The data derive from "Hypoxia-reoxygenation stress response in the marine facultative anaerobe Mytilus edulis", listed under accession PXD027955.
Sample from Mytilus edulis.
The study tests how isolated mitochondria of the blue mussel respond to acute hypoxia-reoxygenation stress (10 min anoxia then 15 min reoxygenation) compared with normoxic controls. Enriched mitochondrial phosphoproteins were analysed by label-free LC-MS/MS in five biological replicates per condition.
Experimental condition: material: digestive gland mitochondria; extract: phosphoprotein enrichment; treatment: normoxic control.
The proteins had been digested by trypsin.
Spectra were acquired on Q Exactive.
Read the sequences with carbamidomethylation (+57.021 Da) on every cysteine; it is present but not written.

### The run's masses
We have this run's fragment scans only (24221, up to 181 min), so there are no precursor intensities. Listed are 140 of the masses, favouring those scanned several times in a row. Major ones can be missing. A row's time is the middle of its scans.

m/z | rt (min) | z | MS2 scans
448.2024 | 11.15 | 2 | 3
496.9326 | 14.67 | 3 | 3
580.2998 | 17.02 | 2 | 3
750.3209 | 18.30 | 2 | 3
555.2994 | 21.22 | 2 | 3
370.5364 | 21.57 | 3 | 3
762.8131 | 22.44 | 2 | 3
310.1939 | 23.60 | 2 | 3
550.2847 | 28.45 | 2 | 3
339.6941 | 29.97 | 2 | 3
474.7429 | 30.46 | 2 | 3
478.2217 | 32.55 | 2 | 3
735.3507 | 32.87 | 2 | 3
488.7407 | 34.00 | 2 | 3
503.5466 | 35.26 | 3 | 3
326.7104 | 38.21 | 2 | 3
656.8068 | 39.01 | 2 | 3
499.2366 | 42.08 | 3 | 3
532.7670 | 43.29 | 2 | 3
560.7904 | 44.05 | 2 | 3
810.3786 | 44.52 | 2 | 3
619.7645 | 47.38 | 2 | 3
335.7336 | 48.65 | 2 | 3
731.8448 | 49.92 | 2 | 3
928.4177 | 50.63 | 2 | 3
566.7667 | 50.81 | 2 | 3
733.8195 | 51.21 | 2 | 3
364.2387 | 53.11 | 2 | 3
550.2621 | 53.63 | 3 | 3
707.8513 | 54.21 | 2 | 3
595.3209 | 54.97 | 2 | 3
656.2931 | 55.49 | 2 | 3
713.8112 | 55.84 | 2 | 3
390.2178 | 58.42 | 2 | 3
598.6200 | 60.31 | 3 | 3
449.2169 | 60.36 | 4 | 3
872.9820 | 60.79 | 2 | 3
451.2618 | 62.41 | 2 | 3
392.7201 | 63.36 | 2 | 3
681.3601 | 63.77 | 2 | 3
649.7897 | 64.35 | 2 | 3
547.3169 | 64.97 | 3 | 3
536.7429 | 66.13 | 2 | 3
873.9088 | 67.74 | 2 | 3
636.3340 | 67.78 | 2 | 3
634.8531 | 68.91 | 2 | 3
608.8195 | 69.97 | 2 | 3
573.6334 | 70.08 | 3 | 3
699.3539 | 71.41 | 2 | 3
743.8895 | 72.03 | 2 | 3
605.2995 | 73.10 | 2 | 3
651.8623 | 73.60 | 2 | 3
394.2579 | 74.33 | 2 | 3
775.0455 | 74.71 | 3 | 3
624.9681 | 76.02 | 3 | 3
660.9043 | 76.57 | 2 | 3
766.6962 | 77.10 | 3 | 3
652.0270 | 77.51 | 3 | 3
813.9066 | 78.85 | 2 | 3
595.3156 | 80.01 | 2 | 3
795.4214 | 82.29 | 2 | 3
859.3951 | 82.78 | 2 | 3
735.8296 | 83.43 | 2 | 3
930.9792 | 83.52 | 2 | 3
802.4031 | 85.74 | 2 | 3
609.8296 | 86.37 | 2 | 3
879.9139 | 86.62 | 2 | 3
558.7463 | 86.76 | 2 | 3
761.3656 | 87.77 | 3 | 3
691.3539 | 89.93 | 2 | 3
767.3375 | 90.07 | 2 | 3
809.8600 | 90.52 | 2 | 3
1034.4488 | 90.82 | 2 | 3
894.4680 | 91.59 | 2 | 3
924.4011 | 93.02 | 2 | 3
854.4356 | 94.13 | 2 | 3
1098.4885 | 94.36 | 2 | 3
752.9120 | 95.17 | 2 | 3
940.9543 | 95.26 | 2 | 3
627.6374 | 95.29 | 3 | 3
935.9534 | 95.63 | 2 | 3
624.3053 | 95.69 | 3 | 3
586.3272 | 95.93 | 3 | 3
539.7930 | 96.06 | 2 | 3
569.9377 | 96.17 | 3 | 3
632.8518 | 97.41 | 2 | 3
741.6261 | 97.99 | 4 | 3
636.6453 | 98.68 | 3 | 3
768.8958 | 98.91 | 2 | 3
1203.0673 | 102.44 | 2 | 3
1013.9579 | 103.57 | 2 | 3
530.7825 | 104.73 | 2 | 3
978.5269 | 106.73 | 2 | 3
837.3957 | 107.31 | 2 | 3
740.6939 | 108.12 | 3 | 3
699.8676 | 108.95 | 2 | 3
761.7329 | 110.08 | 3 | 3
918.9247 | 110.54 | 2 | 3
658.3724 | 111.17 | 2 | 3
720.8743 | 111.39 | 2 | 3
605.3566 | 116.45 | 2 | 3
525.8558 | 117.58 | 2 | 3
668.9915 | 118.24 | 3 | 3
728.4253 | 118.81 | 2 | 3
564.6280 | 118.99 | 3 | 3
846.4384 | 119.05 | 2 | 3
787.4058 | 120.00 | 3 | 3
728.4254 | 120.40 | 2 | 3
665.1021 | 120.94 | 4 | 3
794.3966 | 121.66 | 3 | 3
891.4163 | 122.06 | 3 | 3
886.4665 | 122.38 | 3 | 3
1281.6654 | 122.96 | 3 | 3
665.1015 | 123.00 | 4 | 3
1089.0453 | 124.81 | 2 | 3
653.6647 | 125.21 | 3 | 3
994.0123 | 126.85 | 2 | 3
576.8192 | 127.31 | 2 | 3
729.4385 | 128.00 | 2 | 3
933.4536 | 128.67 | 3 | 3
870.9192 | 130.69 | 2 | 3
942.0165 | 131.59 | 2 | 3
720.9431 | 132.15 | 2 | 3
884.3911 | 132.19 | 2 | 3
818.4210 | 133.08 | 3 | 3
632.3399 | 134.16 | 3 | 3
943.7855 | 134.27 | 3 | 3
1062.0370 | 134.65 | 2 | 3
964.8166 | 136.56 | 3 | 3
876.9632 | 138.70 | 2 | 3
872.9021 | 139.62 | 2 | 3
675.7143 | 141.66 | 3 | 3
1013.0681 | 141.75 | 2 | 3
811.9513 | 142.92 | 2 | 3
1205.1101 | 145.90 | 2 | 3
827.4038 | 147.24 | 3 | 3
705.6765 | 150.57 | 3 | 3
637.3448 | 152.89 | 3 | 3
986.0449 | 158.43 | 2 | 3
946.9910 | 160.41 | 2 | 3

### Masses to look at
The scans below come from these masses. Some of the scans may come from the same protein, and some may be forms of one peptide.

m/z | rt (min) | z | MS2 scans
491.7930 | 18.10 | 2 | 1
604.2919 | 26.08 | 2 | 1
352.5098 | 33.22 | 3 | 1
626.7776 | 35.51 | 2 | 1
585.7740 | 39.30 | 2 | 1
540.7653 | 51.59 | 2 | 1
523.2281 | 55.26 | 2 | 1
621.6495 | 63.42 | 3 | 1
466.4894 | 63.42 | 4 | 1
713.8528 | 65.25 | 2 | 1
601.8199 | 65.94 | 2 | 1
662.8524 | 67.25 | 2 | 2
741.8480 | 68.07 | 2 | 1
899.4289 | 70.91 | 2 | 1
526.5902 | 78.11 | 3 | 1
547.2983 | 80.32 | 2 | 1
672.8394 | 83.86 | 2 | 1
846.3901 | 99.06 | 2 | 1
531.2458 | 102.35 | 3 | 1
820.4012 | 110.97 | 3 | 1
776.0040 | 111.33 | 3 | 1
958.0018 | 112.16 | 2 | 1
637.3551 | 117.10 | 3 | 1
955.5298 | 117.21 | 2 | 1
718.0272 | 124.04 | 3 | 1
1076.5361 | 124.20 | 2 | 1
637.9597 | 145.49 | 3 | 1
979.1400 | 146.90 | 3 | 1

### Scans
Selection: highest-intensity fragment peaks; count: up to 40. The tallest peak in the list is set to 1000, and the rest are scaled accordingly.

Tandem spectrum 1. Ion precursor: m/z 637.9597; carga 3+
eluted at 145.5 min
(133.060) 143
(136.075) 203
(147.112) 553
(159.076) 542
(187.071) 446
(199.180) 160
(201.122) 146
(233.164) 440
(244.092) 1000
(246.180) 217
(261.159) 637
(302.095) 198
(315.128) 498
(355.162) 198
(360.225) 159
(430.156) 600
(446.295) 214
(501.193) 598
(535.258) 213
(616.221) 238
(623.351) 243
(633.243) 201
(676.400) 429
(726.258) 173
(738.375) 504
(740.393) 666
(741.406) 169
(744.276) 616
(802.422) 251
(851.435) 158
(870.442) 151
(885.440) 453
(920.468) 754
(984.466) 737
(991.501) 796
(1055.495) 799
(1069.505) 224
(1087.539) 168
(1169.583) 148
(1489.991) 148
Best candidate: DADQADQIADEFM(+15.99)SLVK
Conf.: confident, 99%
Protein: Peroxisomal bifunctional enzyme (MEDL_8554, A0A8S3QAR5)
Peaks accounted for: y1 +K = 147.112; y2 +V = 246.180; y4 +SL = 446.295; y6 +FM(+15.99) = 740.393; y8 +DE = 984.466; y9 +A = 1055.495; b2 +DA = 187.071; b3 +D = 302.095; b4 +Q = 430.156; b5 +A = 501.193; b6 +D = 616.221; b7 +Q = 744.276; y6-CH4SO = 676.400; y7-H2O = 851.435; y8-CH4SO = 920.468; y9-CH4SO = 991.501; b7-H2O = 726.258; a2 = 159.076; int(SL) = 201.122; int(DQ) = 244.092; int(ADQ) = 315.128

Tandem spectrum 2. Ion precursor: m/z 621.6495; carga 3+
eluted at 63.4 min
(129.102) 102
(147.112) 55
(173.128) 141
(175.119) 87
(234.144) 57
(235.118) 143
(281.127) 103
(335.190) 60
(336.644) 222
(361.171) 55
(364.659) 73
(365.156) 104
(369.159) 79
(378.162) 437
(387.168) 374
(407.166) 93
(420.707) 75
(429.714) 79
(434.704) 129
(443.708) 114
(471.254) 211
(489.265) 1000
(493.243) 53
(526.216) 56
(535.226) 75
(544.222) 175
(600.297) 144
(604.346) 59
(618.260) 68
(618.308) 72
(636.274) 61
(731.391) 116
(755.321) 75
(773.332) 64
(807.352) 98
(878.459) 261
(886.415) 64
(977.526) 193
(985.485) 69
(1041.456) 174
Best candidate: HPGDHQTIVFLEPGTSK
Conf.: confident, 99%
Protein: CD109 (MEDL_2887, A0A8S3PUP2)
Peaks accounted for: y1 +K = 147.112; y2 +S = 234.144; y3 +T = 335.190; y5 +PG = 489.265; y6 +E = 618.308; y7 +L = 731.391; y8 +F = 878.459; y9 +V = 977.526; b2 +HP = 235.118; b4 +GD = 407.166; b5 +H = 544.222; b6(2+) +Q = 336.644; b7 +T = 773.332; b7(2+) = 387.168; b8 +I = 886.415; b8(2+) = 443.708; b9 +V = 985.485; b9(2+) = 493.243; y1-H2O = 129.102; y5-H2O = 471.254; y6-H2O = 600.297; b5-H2O = 526.216; b7-H2O = 755.321; b7-H2O(2+) = 378.162; b8-H2O(2+) = 434.704; int(PGDHQ) = 535.226; int(PGDHQT) = 636.274

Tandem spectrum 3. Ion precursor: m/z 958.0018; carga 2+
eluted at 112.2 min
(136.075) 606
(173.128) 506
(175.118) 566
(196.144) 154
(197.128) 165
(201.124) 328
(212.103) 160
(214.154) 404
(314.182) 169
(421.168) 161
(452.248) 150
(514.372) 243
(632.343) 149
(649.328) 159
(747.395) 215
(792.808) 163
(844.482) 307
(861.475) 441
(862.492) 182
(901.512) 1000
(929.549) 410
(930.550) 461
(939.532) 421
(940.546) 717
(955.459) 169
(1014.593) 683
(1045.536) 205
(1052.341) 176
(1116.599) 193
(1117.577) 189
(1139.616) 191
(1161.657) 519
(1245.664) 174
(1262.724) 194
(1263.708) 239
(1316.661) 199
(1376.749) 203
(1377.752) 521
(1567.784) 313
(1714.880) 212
Best candidate: TVSSYNTFLGSQDLILR selected as M+1
Conf.: fairly confident, 95%
Protein: Uncharacterized protein (MEDL_43342, A0A8S3T9G0)
Peaks accounted for: y1 +R = 175.118; y4 +LIL = 514.372; y7 +SQD = 844.482; y8 +G = 901.512; y9 +L = 1014.593; y10 +F = 1161.657; y11 +T = 1262.724; y12 +N = 1376.749; b2 +TV = 201.124; y11-NH3 = 1245.664; a2 = 173.128; imm. Y = 136.075; y12 iso1 = 1377.752

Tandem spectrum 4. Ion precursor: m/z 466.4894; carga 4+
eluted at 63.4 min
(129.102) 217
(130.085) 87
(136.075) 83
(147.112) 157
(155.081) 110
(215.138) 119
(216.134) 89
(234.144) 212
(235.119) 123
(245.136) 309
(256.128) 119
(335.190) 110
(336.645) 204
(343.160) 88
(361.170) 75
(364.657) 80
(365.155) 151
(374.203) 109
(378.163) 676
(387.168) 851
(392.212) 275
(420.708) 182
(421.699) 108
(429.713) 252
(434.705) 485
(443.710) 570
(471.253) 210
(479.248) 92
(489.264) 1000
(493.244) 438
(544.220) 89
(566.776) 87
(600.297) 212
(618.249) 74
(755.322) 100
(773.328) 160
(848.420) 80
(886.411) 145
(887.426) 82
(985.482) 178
The same neutral mass as scan 2, in a different charge state and at about the same time. Shared peaks include scan 2's b8, b8(2+), b9, b9(2+), y1, y2, y3 and y5.
Best candidate: HPGDHQTIVFLEPGTSK
Conf.: confident, 99%
Protein: CD109 (MEDL_2887, A0A8S3PUP2)
Peaks accounted for: y1 +K = 147.112; y2 +S = 234.144; y3 +T = 335.190; y4 +G = 392.212; y5 +P = 489.264; y5(2+) = 245.136; b2 +HP = 235.119; b5 +GDH = 544.220; b6(2+) +Q = 336.645; b7 +T = 773.328; b7(2+) = 387.168; b8 +I = 886.411; b8(2+) = 443.710; b9 +V = 985.482; b9(2+) = 493.244; b10(2+) +F = 566.776; y1-H2O = 129.102; y1-NH3 = 130.085; y2-H2O = 216.134; y4-H2O = 374.203; y5-H2O = 471.253; y6-H2O = 600.297; b7-H2O = 755.322; b7-H2O(2+) = 378.163; b8-H2O(2+) = 434.705; int(PG) = 155.081; int(TI) = 215.138; int(PGT) = 256.128; int(PGTS) = 343.160

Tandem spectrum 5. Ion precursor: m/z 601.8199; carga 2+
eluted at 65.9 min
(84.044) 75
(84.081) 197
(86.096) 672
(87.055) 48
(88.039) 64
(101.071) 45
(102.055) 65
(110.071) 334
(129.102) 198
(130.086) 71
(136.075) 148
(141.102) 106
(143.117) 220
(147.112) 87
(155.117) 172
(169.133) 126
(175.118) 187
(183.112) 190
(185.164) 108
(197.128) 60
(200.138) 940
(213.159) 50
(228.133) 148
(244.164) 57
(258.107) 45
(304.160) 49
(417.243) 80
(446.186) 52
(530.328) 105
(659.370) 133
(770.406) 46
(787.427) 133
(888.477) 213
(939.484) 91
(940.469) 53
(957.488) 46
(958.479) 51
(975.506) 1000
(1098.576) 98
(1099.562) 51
Best candidate: NISTQEILER
Conf.: confident, 99%
Protein: Peroxisomal bifunctional enzyme (MEDL_8554, A0A8S3QAR5)
Peaks accounted for: y1 +R = 175.118; y2 +E = 304.160; y3 +L = 417.243; y4 +I = 530.328; y5 +E = 659.370; y6 +Q = 787.427; y7 +T = 888.477; y8 +S = 975.506; b2 +NI = 228.133; y6-NH3 = 770.406; y8-H2O = 957.488; y8-NH3 = 958.479; a1 = 87.055; a2 = 200.138; int(QE) = 258.107; int(STQE) = 446.186; imm. E-H2O = 84.044; imm. L/I = 86.096; imm. Q = 101.071; imm. E = 102.055

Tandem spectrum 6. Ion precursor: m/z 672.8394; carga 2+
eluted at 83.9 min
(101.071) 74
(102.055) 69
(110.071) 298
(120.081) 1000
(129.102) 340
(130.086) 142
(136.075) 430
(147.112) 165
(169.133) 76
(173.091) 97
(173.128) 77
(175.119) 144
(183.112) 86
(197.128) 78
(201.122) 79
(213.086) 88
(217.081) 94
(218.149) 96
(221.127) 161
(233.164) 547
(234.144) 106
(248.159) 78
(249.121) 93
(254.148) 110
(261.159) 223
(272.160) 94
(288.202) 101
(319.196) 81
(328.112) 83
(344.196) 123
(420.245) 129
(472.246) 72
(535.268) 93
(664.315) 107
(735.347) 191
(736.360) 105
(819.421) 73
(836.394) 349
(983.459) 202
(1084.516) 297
Best candidate: FLTFTAEDTATK
Conf.: confident, 99%
Protein: Uncharacterized protein (MEDL_43342, A0A8S3T9G0)
Peaks accounted for: y1 +K = 147.112; y2 +T = 248.159; y3 +A = 319.196; y4 +T = 420.245; y5 +D = 535.268; y6 +E = 664.315; y7 +A = 735.347; y8 +T = 836.394; y9 +F = 983.459; y10 +T = 1084.516; b2 +FL = 261.159; y1-H2O = 129.102; y1-NH3 = 130.086; b3-H2O = 344.196; a2 = 233.164; int(TA) = 173.091; int(DT) = 217.081; int(TF-CO) = 221.127; int(TF) = 249.121; imm. E = 102.055; imm. F = 120.081

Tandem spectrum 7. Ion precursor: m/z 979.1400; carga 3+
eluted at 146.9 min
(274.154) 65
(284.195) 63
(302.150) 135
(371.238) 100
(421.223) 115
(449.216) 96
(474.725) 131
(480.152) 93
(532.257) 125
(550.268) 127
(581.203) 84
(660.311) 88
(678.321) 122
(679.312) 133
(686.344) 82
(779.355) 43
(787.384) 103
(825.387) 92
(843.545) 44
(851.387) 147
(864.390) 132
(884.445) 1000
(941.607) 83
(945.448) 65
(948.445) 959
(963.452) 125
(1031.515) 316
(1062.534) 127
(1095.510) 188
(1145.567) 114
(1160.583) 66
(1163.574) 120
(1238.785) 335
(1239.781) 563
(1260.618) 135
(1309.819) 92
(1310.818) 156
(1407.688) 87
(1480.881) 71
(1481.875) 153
Best candidate: AVLTCFGDVVTPGFFTQFPTAEDIM(+15.99)R
Conf.: fairly confident, 90%
Protein: CD109 (MEDL_2887, A0A8S3PUP2)
Peaks accounted for: y4 = 550.268; y5 +E = 679.312; y7 +TA = 851.387; y8 +P = 948.445; y8(2+) = 474.725; y9 +F = 1095.510; b3 +AVL = 284.195; b8 = 864.390; b9 +V = 963.452; b10 +V = 1062.534; b11 +T = 1163.574; b12 +P = 1260.618; y3-CH4SO = 371.238; y4-H2O = 532.257; y6-CH4SO = 686.344; y8-CH4SO = 884.445; y9-CH4SO = 1031.515; y12-CH4SO = 1407.688; b9-H2O = 945.448; b11-H2O = 1145.567; int(PGF) = 302.150; int(PGFF) = 449.216; int(CFGD) = 480.152; int(PGFFTQ) = 678.321
Probable second peptide in the scan: EGAAM(+15.99)GNAPSIVTILNLIR (2+), giving y8 = 941.607; y11 = 1238.785; y12 = 1309.819; y14 = 1480.881

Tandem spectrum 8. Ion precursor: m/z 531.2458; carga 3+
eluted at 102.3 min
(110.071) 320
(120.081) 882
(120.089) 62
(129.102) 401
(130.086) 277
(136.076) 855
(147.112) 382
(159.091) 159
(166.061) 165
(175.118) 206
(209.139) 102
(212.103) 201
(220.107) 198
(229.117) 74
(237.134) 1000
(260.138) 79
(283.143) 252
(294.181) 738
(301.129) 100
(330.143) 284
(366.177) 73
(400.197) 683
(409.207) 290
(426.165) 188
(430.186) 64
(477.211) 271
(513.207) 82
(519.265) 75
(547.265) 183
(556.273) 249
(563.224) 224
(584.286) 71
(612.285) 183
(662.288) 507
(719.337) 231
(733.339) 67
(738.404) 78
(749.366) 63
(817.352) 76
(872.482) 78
Best candidate: VHYFDPNYFDFK
Conf.: confident, 99%
Protein: Eukaryotic translation initiation factor 3 subunit I (MEDL_20855, A0A8S3RJH3)
Peaks accounted for: y1 +K = 147.112; y2 +F = 294.181; y3 +D = 409.207; y4 +F = 556.273; y5 +Y = 719.337; b2 +VH = 237.134; b3 +Y = 400.197; b4 +F = 547.265; b5 +D = 662.288; y1-H2O = 129.102; y1-NH3 = 130.086; a2 = 209.139; int(PN) = 212.103; int(HY) = 301.129; int(YFD) = 426.165; int(HYFD) = 563.224; imm. H = 110.071; imm. F = 120.081; imm. Y = 136.076

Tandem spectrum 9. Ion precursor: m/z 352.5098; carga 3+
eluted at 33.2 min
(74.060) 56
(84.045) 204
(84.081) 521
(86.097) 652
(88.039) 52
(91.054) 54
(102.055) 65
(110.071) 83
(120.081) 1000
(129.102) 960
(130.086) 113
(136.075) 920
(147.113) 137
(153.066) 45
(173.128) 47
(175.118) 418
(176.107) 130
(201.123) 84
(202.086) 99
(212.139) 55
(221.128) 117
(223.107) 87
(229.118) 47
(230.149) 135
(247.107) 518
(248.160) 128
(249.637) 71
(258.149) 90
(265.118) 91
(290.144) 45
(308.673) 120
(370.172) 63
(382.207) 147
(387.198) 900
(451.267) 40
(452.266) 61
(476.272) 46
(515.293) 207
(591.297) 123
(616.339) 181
Best candidate: EYFTKPDR
Conf.: confident, 99%
Protein: CD109 (MEDL_2887, A0A8S3PUP2)
Peaks accounted for: y1 +R = 175.118; y2 +D = 290.144; y3 +P = 387.198; y4 +K = 515.293; y4(2+) = 258.149; y5 +T = 616.339; y5(2+) = 308.673; y6(2+) +F = 382.207; y3-NH3 = 370.172; y4-NH3(2+) = 249.637; a1 = 102.055; a2 = 265.118; int(TK-H2O) = 212.139; int(TK) = 230.149; imm. T = 74.060; imm. E-H2O = 84.045; imm. K-NH3 = 84.081; imm. D = 88.039; imm. F = 120.081; imm. Y = 136.075

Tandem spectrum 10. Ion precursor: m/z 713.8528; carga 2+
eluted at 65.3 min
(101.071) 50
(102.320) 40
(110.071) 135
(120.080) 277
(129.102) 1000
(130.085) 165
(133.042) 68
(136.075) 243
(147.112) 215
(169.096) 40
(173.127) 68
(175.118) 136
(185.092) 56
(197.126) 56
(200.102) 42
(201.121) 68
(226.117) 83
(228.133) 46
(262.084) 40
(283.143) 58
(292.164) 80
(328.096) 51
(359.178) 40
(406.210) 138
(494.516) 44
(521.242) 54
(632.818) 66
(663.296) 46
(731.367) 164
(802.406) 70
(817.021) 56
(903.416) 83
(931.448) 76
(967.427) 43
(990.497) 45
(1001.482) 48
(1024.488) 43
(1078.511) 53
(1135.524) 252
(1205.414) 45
Best candidate: YKGFEAPIDCVK
Conf.: confident, 99%
Protein: Peroxisomal bifunctional enzyme (MEDL_8554, A0A8S3QAR5)
Peaks accounted for: y1 +K = 147.112; y3 +CV = 406.210; y4 +D = 521.242; y6 +PI = 731.367; y7 +A = 802.406; y8 +E = 931.448; y9 +F = 1078.511; y10 +G = 1135.524; b2 +YK = 292.164; y1-H2O = 129.102; y1-NH3 = 130.085; int(AP) = 169.096; imm. F = 120.080; imm. C(cam) = 133.042; imm. Y = 136.075

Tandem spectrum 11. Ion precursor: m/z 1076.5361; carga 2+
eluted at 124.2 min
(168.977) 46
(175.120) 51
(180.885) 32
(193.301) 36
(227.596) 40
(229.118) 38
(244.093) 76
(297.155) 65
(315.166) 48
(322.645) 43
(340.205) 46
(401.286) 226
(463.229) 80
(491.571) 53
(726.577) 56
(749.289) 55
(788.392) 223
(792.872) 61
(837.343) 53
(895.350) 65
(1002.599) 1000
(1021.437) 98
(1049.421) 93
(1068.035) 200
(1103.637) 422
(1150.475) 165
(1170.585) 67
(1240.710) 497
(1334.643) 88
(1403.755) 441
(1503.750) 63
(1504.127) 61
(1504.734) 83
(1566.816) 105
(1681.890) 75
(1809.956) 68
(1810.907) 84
Best candidate: ADGVENYYHTPYLIDLIR
Conf.: fairly confident, 90%
Protein: CD109 (MEDL_2887, A0A8S3PUP2)
Peaks accounted for: y1 +R = 175.120; y3 +LI = 401.286; y8 = 1002.599; y9 +T = 1103.637; y10 +H = 1240.710; y11 +Y = 1403.755; y12 +Y = 1566.816; b3 +ADG = 244.093; b9 = 1049.421; b10 +T = 1150.475; b8-NH3 = 895.350; a9 = 1021.437; precursor-NH3(2+) = 1068.035; int(VE) = 229.118

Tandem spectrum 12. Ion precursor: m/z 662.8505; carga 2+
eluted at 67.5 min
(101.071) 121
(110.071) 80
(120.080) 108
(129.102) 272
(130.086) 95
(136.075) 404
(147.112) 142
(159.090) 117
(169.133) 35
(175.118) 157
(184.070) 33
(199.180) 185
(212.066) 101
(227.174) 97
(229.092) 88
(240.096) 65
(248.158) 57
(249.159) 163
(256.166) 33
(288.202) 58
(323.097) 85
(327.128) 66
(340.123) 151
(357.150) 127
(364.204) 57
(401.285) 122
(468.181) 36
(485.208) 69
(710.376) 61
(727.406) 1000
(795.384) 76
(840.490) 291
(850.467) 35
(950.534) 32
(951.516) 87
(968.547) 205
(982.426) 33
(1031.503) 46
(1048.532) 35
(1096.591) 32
Best candidate: NNQQLPNDILR
Conf.: confident, 99%
Protein: CD109 (MEDL_2887, A0A8S3PUP2)
Peaks accounted for: y1 +R = 175.118; y2 +L = 288.202; y3 +I = 401.285; y6 +PND = 727.406; y6(2+) = 364.204; y7 +L = 840.490; y8 +Q = 968.547; b2 +NN = 229.092; b3 +Q = 357.150; b4 +Q = 485.208; y6-NH3 = 710.376; y8-H2O = 950.534; y8-NH3 = 951.516; b2-NH3 = 212.066; b3-NH3 = 340.123; b4-NH3 = 468.181; int(IL-CO) = 199.180; int(IL) = 227.174; int(PND) = 327.128; imm. Q = 101.071

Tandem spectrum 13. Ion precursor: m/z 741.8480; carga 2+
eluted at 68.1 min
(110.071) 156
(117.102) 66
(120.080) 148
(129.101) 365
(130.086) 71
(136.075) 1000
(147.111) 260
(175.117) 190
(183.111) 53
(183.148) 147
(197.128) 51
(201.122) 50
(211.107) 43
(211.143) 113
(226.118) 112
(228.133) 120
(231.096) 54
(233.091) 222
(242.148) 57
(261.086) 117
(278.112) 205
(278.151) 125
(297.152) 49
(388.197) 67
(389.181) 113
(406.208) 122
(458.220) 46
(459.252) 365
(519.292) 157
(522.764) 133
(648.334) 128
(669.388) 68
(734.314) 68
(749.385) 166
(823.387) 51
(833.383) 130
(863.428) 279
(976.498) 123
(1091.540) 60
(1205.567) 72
Best candidate: YNNDLNTEIQMK
Conf.: confident, 99%
Protein: CD109 (MEDL_2887, A0A8S3PUP2)
Peaks accounted for: y1 +K = 147.111; y2 +M = 278.151; y3 +Q = 406.208; y4 +I = 519.292; y5 +E = 648.334; y6 +T = 749.385; y7 +N = 863.428; y8 +L = 976.498; y9 +D = 1091.540; y10 +N = 1205.567; b2 +YN = 278.112; b6 = 734.314; y1-H2O = 129.101; y1-NH3 = 130.086; y3-H2O = 388.197; y3-NH3 = 389.181; b2-NH3 = 261.086; int(LN) = 228.133; int(TE) = 231.096; int(IQ) = 242.148; int(LNTE) = 458.220; imm. Y = 136.075

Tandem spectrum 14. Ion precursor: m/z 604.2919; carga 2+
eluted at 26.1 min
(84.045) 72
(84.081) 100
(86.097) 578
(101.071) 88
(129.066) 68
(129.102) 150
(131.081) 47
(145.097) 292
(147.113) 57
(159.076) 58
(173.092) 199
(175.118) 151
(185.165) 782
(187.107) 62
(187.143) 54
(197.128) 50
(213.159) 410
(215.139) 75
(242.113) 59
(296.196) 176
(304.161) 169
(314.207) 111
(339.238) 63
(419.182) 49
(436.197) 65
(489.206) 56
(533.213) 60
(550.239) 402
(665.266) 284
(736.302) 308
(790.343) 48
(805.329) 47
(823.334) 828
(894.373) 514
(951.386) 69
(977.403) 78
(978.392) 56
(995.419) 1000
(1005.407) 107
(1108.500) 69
Best candidate: VLTASADNTCR
Conf.: confident, 99%
Protein: Eukaryotic translation initiation factor 3 subunit I (MEDL_20855, A0A8S3RJH3)
Peaks accounted for: y1 +R = 175.118; y3 +TC = 436.197; y4 +N = 550.239; y5 +D = 665.266; y6 +A = 736.302; y7 +S = 823.334; y8 +A = 894.373; y9 +T = 995.419; y10 +L = 1108.500; b2 +VL = 213.159; b3 +T = 314.207; y4-NH3 = 533.213; y7-H2O = 805.329; y9-H2O = 977.403; y9-NH3 = 978.392; y9-H2O(2+) = 489.206; b3-H2O = 296.196; a2 = 185.165; int(AS-CO) = 131.081; int(TA-CO) = 145.097; int(AS) = 159.076; int(TA) = 173.092; int(LT-CO) = 187.143; int(LT-H2O) = 197.128; int(LT) = 215.139; imm. L/I = 86.097

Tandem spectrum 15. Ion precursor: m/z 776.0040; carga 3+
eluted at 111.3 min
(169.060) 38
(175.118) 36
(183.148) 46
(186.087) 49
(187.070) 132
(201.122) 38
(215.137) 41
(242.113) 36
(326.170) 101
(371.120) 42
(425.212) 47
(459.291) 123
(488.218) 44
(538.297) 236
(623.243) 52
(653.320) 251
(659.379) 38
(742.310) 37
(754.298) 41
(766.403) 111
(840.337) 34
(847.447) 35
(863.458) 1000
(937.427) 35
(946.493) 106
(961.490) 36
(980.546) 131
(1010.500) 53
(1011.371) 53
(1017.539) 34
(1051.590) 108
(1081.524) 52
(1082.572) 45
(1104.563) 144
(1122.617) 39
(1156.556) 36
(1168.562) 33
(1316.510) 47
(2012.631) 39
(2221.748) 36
Best candidate: GESDPGSYM(+15.99)AFSAM(+15.99)PLDIYSR
Conf.: confident, 99%
Protein: CD109 (MEDL_2887, A0A8S3PUP2)
Peaks accounted for: y1 +R = 175.118; y3 +YS = 425.212; y4 +I = 538.297; y5 +D = 653.320; y6 +L = 766.403; y7 +P = 863.458; y8 +M(+15.99) = 1010.500; y9 +A = 1081.524; y10 +S = 1168.562; b2 +GE = 187.070; b10 = 1011.371; b13 +FSA = 1316.510; y8-CH4SO = 946.493; y10-CH4SO = 1104.563; b2-H2O = 169.060; b4-H2O = 371.120; int(PGS) = 242.113; int(PLD) = 326.170; int(PGSYM(+15.99)A) = 623.243

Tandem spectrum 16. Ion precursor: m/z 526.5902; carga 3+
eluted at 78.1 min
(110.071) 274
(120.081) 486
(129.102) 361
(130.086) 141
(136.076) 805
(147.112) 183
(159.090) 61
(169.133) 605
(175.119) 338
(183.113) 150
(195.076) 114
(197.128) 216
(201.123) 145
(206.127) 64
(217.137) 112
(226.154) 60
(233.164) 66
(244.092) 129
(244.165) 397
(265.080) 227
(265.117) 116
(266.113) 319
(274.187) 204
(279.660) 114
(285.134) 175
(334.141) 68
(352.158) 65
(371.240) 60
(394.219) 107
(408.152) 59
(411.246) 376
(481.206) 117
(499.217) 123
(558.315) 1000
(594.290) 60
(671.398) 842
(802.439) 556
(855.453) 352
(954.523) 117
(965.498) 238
Best candidate: NPSANEYMIFHVR
Conf.: confident, 99%
Protein: CD109 (MEDL_2887, A0A8S3PUP2)
Peaks accounted for: y1 +R = 175.119; y2 +V = 274.187; y3 +H = 411.246; y3(2+) = 206.127; y4 +F = 558.315; y4(2+) = 279.660; y5 +I = 671.398; y6 +M = 802.439; y7 +Y = 965.498; y3-NH3 = 394.219; b2-NH3 = 195.076; b4-H2O = 352.158; int(NE) = 244.092; int(FH) = 285.134; int(PSANE) = 499.217; imm. H = 110.071; imm. F = 120.081; imm. Y = 136.076

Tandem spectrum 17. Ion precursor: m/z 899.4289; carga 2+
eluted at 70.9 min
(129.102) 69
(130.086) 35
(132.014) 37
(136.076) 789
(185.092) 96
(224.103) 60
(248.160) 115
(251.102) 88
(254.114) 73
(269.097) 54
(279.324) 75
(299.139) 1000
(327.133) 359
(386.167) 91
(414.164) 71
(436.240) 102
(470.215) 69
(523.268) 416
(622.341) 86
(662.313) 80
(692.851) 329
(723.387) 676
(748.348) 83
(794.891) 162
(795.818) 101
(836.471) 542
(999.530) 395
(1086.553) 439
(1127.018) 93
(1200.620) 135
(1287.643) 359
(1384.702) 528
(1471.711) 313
Best candidate: YYSPSNSYITVSTSTK
Conf.: confident, 99%
Protein: CD109 (MEDL_2887, A0A8S3PUP2)
Peaks accounted for: y2 +TK = 248.160; y4 +TS = 436.240; y5 +S = 523.268; y6 +V = 622.341; y7 +T = 723.387; y8 +I = 836.471; y9 +Y = 999.530; y10 +S = 1086.553; y11 +N = 1200.620; y12 +S = 1287.643; y13 +P = 1384.702; y13(2+) = 692.851; y14 +S = 1471.711; b2 +YY = 327.133; b3 +S = 414.164; y1-H2O = 129.102; y1-NH3 = 130.086; a2 = 299.139; a3 = 386.167; int(SP) = 185.092; int(YS) = 251.102; int(PSNSYI) = 662.313; imm. Y = 136.076

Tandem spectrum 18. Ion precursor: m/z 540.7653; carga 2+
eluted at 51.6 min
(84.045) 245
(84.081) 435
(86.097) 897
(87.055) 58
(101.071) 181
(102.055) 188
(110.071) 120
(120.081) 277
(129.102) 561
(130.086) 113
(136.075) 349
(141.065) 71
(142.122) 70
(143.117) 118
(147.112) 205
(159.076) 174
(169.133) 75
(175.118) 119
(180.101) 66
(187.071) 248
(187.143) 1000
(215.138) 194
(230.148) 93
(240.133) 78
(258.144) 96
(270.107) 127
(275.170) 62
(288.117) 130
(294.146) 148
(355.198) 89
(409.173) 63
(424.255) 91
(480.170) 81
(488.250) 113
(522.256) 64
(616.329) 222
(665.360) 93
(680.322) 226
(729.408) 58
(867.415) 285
Best candidate: GETLSALDM(+15.99)K
Conf.: confident, 99%
Protein: SEC22 (MEDL_54080, A0A8S3UHH1)
Peaks accounted for: y1 +K = 147.112; y2 +M(+15.99) = 294.146; y3 +D = 409.173; y4 +L = 522.256; y6 +SA = 680.322; b2 +GE = 187.071; b3 +T = 288.117; y1-H2O = 129.102; y1-NH3 = 130.086; y2-CH4SO = 230.148; y6-CH4SO = 616.329; y7-CH4SO = 729.408; b3-H2O = 270.107; a2 = 159.076; imm. E-H2O = 84.045; imm. K-NH3 = 84.081; imm. L/I = 86.097; imm. E = 102.055

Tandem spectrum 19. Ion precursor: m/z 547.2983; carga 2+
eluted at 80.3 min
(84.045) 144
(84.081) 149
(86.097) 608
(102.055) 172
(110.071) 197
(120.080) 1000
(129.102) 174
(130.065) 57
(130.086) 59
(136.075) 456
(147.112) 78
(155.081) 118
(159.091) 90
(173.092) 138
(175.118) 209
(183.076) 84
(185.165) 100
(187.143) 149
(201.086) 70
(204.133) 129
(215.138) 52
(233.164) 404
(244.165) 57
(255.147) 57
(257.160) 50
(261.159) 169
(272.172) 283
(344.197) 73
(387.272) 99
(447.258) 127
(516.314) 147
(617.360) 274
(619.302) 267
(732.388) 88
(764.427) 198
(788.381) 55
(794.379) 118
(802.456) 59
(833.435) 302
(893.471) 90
Best candidate: FLTLGDSGVGK
Conf.: confident, 99%
Protein: RAB27A (MEDL_12951, A0A8S3QU58)
Peaks accounted for: y1 +K = 147.112; y2 +G = 204.133; y5 +SGV = 447.258; y7 +GD = 619.302; y8 +L = 732.388; y9 +T = 833.435; b2 +FL = 261.159; y1-H2O = 129.102; y1-NH3 = 130.086; b3-H2O = 344.197; a2 = 233.164; int(LT-CO) = 187.143; int(LT) = 215.138; imm. K-NH3 = 84.081; imm. L/I = 86.097; imm. F = 120.080
Probable second peptide in the scan: EAEFTELVR (2+), giving y1 = 175.118; b2 = 201.086; y3 = 387.272; y4 = 516.314; y5 = 617.360; y6 = 764.427; y7 = 893.471

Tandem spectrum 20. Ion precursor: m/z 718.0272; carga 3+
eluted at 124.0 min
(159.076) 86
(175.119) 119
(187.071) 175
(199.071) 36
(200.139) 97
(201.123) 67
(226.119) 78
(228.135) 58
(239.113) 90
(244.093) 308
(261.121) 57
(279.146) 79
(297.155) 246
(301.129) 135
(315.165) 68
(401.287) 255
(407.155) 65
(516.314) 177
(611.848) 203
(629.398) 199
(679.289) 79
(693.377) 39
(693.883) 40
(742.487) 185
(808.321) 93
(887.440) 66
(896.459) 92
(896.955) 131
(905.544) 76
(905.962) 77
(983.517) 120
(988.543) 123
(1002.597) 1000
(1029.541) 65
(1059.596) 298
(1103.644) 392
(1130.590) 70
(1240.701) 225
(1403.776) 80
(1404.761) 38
Same neutral mass as scan 11, in a different charge state and at about the same time. The peaks in common include scan 11's b3, y1, y3, y8, y9, y10 and y11.
Best candidate: ADGVENYYHTPYLIDLIR
Conf.: confident, 99%
Protein: CD109 (MEDL_2887, A0A8S3PUP2)
Peaks accounted for: y1 +R = 175.119; y3 +LI = 401.287; y4 +D = 516.314; y5 +I = 629.398; y6 +L = 742.487; y7 +Y = 905.544; y8 +P = 1002.597; y9 +T = 1103.644; y10 +H = 1240.701; y11 +Y = 1403.776; b2 +AD = 187.071; b3 +G = 244.093; y10-H2O(2+) = 611.848; y11-H2O(2+) = 693.377; y14-H2O(2+) = 896.459; y14-NH3(2+) = 896.955; a2 = 159.076; int(HT) = 239.113; int(PY) = 261.121; int(YH) = 301.129; int(ENY) = 407.155; y11-H2O(2+) iso1 = 693.883

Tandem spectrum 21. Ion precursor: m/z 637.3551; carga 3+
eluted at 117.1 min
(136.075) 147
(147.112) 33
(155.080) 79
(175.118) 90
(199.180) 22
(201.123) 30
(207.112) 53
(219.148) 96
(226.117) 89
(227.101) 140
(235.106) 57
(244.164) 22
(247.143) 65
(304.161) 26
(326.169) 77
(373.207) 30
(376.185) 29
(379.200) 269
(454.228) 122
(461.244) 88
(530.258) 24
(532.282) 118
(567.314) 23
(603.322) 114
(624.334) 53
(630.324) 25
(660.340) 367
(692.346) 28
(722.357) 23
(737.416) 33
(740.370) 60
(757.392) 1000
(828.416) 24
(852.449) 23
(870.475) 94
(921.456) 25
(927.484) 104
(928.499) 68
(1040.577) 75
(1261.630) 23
Best candidate: VGFPEVQIGILPGAAGTQR
Conf.: confident, 99%
Protein: Peroxisomal bifunctional enzyme (MEDL_8554, A0A8S3QAR5)
Peaks accounted for: y1 +R = 175.118; y4 +GTQ = 461.244; y5 +A = 532.282; y6 +A = 603.322; y7 +G = 660.340; y8(2+) +P = 379.200; b3 +VGF = 304.161; b5 +PE = 530.258; b7 +VQ = 757.392; b8 +I = 870.475; b9 +G = 927.484; b10 +I = 1040.577; b7-NH3 = 740.370; b8-H2O = 852.449; int(PG) = 155.080; int(PGA) = 226.117; int(PE) = 227.101; int(PEV) = 326.169; int(PEVQ) = 454.228; int(PEVQI) = 567.314; int(PEVQIG) = 624.334

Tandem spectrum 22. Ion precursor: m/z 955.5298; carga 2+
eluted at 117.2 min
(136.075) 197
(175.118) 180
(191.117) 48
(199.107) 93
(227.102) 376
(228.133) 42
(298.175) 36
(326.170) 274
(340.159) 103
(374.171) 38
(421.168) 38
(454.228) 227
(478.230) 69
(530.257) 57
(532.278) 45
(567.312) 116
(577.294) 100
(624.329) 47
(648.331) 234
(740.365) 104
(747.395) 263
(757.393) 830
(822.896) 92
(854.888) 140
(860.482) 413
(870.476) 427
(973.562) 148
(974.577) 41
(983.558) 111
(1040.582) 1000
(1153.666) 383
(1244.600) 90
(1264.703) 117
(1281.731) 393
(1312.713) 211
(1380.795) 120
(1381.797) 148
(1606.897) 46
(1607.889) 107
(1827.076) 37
The same neutral mass as scan 21, at another charge and at about the same time. Recurring here: scan 21's b5, b7, b8, b10, y1 and y5.
Best candidate: VGFPEVQIGILPGAAGTQR
Conf.: confident, 99%
Protein: Peroxisomal bifunctional enzyme (MEDL_8554, A0A8S3QAR5)
Peaks accounted for: y1 +R = 175.118; y5 = 532.278; y10 = 983.558; y13 +QIG = 1281.731; y14 +V = 1380.795; y16 +PE = 1606.897; b5 = 530.257; b7 +VQ = 757.393; b8 +I = 870.476; b10 +GI = 1040.582; b11 +L = 1153.666; b17 = 1607.889; y13-NH3 = 1264.703; b7-NH3 = 740.365; int(PE-CO) = 199.107; int(PE) = 227.102; int(VQ) = 228.133; int(PEV) = 326.170; int(FPE) = 374.171; int(PEVQ) = 454.228; int(PEVQI) = 567.312; y14 iso1 = 1381.797

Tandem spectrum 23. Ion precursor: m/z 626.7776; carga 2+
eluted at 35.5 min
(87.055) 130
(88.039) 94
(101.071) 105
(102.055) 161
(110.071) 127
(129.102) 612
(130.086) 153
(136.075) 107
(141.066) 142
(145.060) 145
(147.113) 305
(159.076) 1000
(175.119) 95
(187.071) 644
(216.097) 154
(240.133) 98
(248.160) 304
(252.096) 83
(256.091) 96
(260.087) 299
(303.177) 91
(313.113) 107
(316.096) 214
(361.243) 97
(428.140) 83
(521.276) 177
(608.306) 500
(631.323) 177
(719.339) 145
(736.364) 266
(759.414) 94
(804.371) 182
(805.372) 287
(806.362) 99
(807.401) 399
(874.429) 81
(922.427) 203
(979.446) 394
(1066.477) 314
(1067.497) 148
Best candidate: DASGDAQSCITK
Conf.: confident, 99%
Protein: CD109 (MEDL_2887, A0A8S3PUP2)
Peaks accounted for: y1 +K = 147.113; y2 +T = 248.160; y3 +I = 361.243; y4 +C = 521.276; y5 +S = 608.306; y6 +Q = 736.364; y7 +A = 807.401; y8 +D = 922.427; y9 +G = 979.446; y10 +S = 1066.477; b2 +DA = 187.071; y1-H2O = 129.102; y1-NH3 = 130.086; y6-NH3 = 719.339; b3-H2O = 256.091; b4-H2O = 313.113; b5-H2O = 428.140; a1 = 88.039; a2 = 159.076; int(SG) = 145.060; int(QS) = 216.097; int(SGD) = 260.087; imm. Q = 101.071

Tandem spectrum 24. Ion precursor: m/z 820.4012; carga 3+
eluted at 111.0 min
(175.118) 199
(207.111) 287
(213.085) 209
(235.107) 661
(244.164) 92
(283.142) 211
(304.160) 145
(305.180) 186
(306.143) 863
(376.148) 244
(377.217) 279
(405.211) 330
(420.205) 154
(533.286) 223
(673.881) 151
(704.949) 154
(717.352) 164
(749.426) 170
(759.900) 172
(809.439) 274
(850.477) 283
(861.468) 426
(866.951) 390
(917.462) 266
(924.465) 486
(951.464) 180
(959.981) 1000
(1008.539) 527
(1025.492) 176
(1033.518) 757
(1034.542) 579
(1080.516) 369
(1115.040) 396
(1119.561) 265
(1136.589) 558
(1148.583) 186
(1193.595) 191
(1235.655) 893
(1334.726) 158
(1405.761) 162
Best candidate: ETYFADDVVRDNPSTFINTVR
Conf.: confident, 99%
Protein: CD109 (MEDL_2887, A0A8S3PUP2)
Peaks accounted for: y1 +R = 175.118; y6 = 749.426; y7 +T = 850.477; y10 +NPS = 1148.583; y13(2+) +VRD = 759.900; y14(2+) +V = 809.439; y15(2+) +D = 866.951; y16(2+) +D = 924.465; y17(2+) +A = 959.981; y18(2+) +F = 1033.518; y19(2+) +Y = 1115.040; y17-NH3(2+) = 951.464; b2-H2O = 213.085; b3-H2O = 376.148

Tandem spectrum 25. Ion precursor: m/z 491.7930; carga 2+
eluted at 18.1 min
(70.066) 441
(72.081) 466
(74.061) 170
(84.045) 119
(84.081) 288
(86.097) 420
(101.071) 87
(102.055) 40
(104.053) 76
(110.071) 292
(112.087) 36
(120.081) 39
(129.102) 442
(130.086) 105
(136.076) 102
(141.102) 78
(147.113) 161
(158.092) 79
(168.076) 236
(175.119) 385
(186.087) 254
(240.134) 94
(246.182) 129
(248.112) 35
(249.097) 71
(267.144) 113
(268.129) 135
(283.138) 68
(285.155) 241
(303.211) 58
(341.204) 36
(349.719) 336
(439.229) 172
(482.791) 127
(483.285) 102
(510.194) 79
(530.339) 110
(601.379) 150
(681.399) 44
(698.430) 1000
Best candidate: QGVPANLKR
Conf.: confident, 99%
Protein: CD109 (MEDL_2887, A0A8S3PUP2)
Peaks accounted for: y1 +R = 175.119; y2 +K = 303.211; y4 +NL = 530.339; y5 +A = 601.379; y6 +P = 698.430; y6(2+) = 349.719; b2 +QG = 186.087; b3 +V = 285.155; y6-NH3 = 681.399; y6-NH3(2+) = 341.204; b2-H2O = 168.076; b3-H2O = 267.144; b3-NH3 = 268.129; a1 = 101.071; a2 = 158.092; precursor-H2O(2+) = 482.791; precursor-NH3(2+) = 483.285; int(PAN) = 283.138; imm. P = 70.066; imm. V = 72.081; imm. Q-NH3 = 84.045; imm. K-NH3 = 84.081; imm. L/I = 86.097; imm. R-NH3 = 112.087

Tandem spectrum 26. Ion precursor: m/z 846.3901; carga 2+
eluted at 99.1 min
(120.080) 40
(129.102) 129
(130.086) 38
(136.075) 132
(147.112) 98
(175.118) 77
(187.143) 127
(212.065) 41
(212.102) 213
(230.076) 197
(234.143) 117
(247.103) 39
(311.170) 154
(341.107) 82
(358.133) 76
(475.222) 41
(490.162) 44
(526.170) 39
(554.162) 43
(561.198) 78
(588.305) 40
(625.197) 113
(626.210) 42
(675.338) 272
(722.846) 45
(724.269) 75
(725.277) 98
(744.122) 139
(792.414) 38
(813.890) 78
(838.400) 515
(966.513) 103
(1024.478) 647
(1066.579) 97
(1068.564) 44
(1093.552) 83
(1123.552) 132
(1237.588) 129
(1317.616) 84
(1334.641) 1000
Best candidate: DNQPNVWYSLNGER
Conf.: confident, 99%
Protein: Eukaryotic translation initiation factor 3 subunit I (MEDL_20855, A0A8S3RJH3)
Peaks accounted for: y1 +R = 175.118; y4 +NGE = 475.222; y5 +L = 588.305; y6 +S = 675.338; y7 +Y = 838.400; y8 +W = 1024.478; y9 +V = 1123.552; y10 +N = 1237.588; y11 +P = 1334.641; b2 +DN = 230.076; b3 +Q = 358.133; y11-NH3 = 1317.616; y12-H2O(2+) = 722.846; b2-H2O = 212.065; b3-NH3 = 341.107; int(PN) = 212.102; int(PNV) = 311.170; imm. Y = 136.075

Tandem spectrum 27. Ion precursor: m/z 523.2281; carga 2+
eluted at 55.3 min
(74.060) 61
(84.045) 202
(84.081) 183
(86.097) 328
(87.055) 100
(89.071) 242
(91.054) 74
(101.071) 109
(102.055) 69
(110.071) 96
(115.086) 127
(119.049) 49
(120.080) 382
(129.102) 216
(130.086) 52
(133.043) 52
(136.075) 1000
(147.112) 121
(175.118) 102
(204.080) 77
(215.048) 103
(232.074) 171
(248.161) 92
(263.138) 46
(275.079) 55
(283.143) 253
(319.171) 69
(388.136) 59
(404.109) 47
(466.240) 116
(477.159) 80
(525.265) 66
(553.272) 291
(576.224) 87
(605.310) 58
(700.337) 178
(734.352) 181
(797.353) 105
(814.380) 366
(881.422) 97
Best candidate: ACNFSFSGR
Conf.: confident, 99%
Protein: Eukaryotic translation initiation factor 3 subunit I (MEDL_20855, A0A8S3RJH3)
Peaks accounted for: y1 +R = 175.118; y3 +SG = 319.171; y4 +F = 466.240; y5 +S = 553.272; y6 +F = 700.337; y7 +N = 814.380; b2 +AC = 232.074; y7-NH3 = 797.353; a2 = 204.080; imm. N = 87.055; imm. F = 120.080; imm. C(cam) = 133.043

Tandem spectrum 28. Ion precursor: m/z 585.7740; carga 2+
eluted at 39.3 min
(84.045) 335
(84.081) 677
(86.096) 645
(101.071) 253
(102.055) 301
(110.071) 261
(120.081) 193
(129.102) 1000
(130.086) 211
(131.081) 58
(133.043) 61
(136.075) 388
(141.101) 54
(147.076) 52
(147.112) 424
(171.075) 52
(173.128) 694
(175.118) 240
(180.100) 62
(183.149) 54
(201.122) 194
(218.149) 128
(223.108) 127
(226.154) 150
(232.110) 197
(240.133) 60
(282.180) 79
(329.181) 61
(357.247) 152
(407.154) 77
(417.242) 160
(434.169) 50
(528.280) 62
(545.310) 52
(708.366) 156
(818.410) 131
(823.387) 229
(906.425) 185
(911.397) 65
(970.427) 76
Best candidate: SLM(+15.99)DYQAQAK
Conf.: confident, 99%
Protein: SEC22 (MEDL_54080, A0A8S3UHH1)
Peaks accounted for: y1 +K = 147.112; y2 +A = 218.149; y4 +AQ = 417.242; y6 +YQ = 708.366; y7 +D = 823.387; y8 +M(+15.99) = 970.427; b2 +SL = 201.122; y1-H2O = 129.102; y1-NH3 = 130.086; y3-NH3 = 329.181; y5-NH3 = 528.280; y8-CH4SO = 906.425; a2 = 173.128; int(DYQ) = 407.154; imm. Q-NH3 = 84.045; imm. K-NH3 = 84.081; imm. L/I = 86.096; imm. Q = 101.071; imm. Y = 136.075

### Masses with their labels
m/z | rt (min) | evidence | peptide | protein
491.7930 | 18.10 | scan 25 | QGVPANLKR | CD109 (A0A8S3PUP2)
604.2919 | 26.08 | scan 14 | VLTASADNTCR | Eukaryotic translation initiation factor 3 subunit I (A0A8S3RJH3)
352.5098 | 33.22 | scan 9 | EYFTKPDR | CD109 (A0A8S3PUP2)
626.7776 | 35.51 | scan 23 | DASGDAQSCITK | CD109 (A0A8S3PUP2)
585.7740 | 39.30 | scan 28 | SLM(+15.99)DYQAQAK | SEC22 (A0A8S3UHH1)
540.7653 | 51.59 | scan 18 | GETLSALDM(+15.99)K | SEC22 (A0A8S3UHH1)
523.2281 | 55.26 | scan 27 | ACNFSFSGR | Eukaryotic translation initiation factor 3 subunit I (A0A8S3RJH3)
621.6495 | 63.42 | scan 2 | HPGDHQTIVFLEPGTSK | CD109 (A0A8S3PUP2)
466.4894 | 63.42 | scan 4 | HPGDHQTIVFLEPGTSK | CD109 (A0A8S3PUP2)
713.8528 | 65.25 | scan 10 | YKGFEAPIDCVK | Peroxisomal bifunctional enzyme (A0A8S3QAR5)
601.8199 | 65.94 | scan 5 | NISTQEILER | Peroxisomal bifunctional enzyme (A0A8S3QAR5)
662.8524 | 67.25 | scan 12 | NNQQLPNDILR | CD109 (A0A8S3PUP2)
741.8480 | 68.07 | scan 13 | YNNDLNTEIQMK | CD109 (A0A8S3PUP2)
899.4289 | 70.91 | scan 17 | YYSPSNSYITVSTSTK | CD109 (A0A8S3PUP2)
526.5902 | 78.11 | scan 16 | NPSANEYMIFHVR | CD109 (A0A8S3PUP2)
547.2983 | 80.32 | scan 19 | FLTLGDSGVGK | RAB27A (A0A8S3QU58)
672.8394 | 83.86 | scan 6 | FLTFTAEDTATK | Uncharacterized protein (A0A8S3T9G0)
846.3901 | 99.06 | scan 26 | DNQPNVWYSLNGER | Eukaryotic translation initiation factor 3 subunit I (A0A8S3RJH3)
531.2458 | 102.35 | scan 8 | VHYFDPNYFDFK | Eukaryotic translation initiation factor 3 subunit I (A0A8S3RJH3)
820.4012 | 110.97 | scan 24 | ETYFADDVVRDNPSTFINTVR | CD109 (A0A8S3PUP2)
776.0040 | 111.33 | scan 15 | GESDPGSYM(+15.99)AFSAM(+15.99)PLDIYSR | CD109 (A0A8S3PUP2)
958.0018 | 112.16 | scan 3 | TVSSYNTFLGSQDLILR selected as M+1 | Uncharacterized protein (A0A8S3T9G0)
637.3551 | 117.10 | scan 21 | VGFPEVQIGILPGAAGTQR | Peroxisomal bifunctional enzyme (A0A8S3QAR5)
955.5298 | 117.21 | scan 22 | VGFPEVQIGILPGAAGTQR | Peroxisomal bifunctional enzyme (A0A8S3QAR5)
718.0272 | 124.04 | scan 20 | ADGVENYYHTPYLIDLIR | CD109 (A0A8S3PUP2)
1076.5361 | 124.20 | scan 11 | ADGVENYYHTPYLIDLIR | CD109 (A0A8S3PUP2)
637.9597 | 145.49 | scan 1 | DADQADQIADEFM(+15.99)SLVK | Peroxisomal bifunctional enzyme (A0A8S3QAR5)
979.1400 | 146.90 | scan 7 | AVLTCFGDVVTPGFFTQFPTAEDIM(+15.99)R | CD109 (A0A8S3PUP2)

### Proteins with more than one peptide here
- Scans 1, 5, 10, 21 and 22: 4 peptides of Peroxisomal bifunctional enzyme (MEDL_8554, A0A8S3QAR5). These scans cover residues 118-136, 203-219, 222-233 and 611-620 of its 717 residues.
- Scans 2, 4, 7, 9, 11, 12, 13, 15, 16, 17, 20, 23, 24 and 25: 12 peptides of CD109 (MEDL_2887, A0A8S3PUP2). These scans cover residues 465-476, 480-508, 603-623, 730-737, 843-859, 897-914, 948-973, 998-1008, 1132-1143, 1198-1218 and 1439-1447 of its 1558 residues.
- Scans 3 and 6: 2 peptides of Uncharacterized protein (MEDL_43342, A0A8S3T9G0). These scans cover residues 242-253 and 330-346 of its 356 residues.
- Scans 8, 14, 26 and 27: 4 peptides of Eukaryotic translation initiation factor 3 subunit I (MEDL_20855, A0A8S3RJH3). These scans cover residues 31-44, 67-77, 98-106 and 306-317 of its 320 residues.
- Scans 18 and 28: 2 peptides of SEC22 (MEDL_54080, A0A8S3UHH1). These scans cover residues 26-35 and 159-168 of its 216 residues.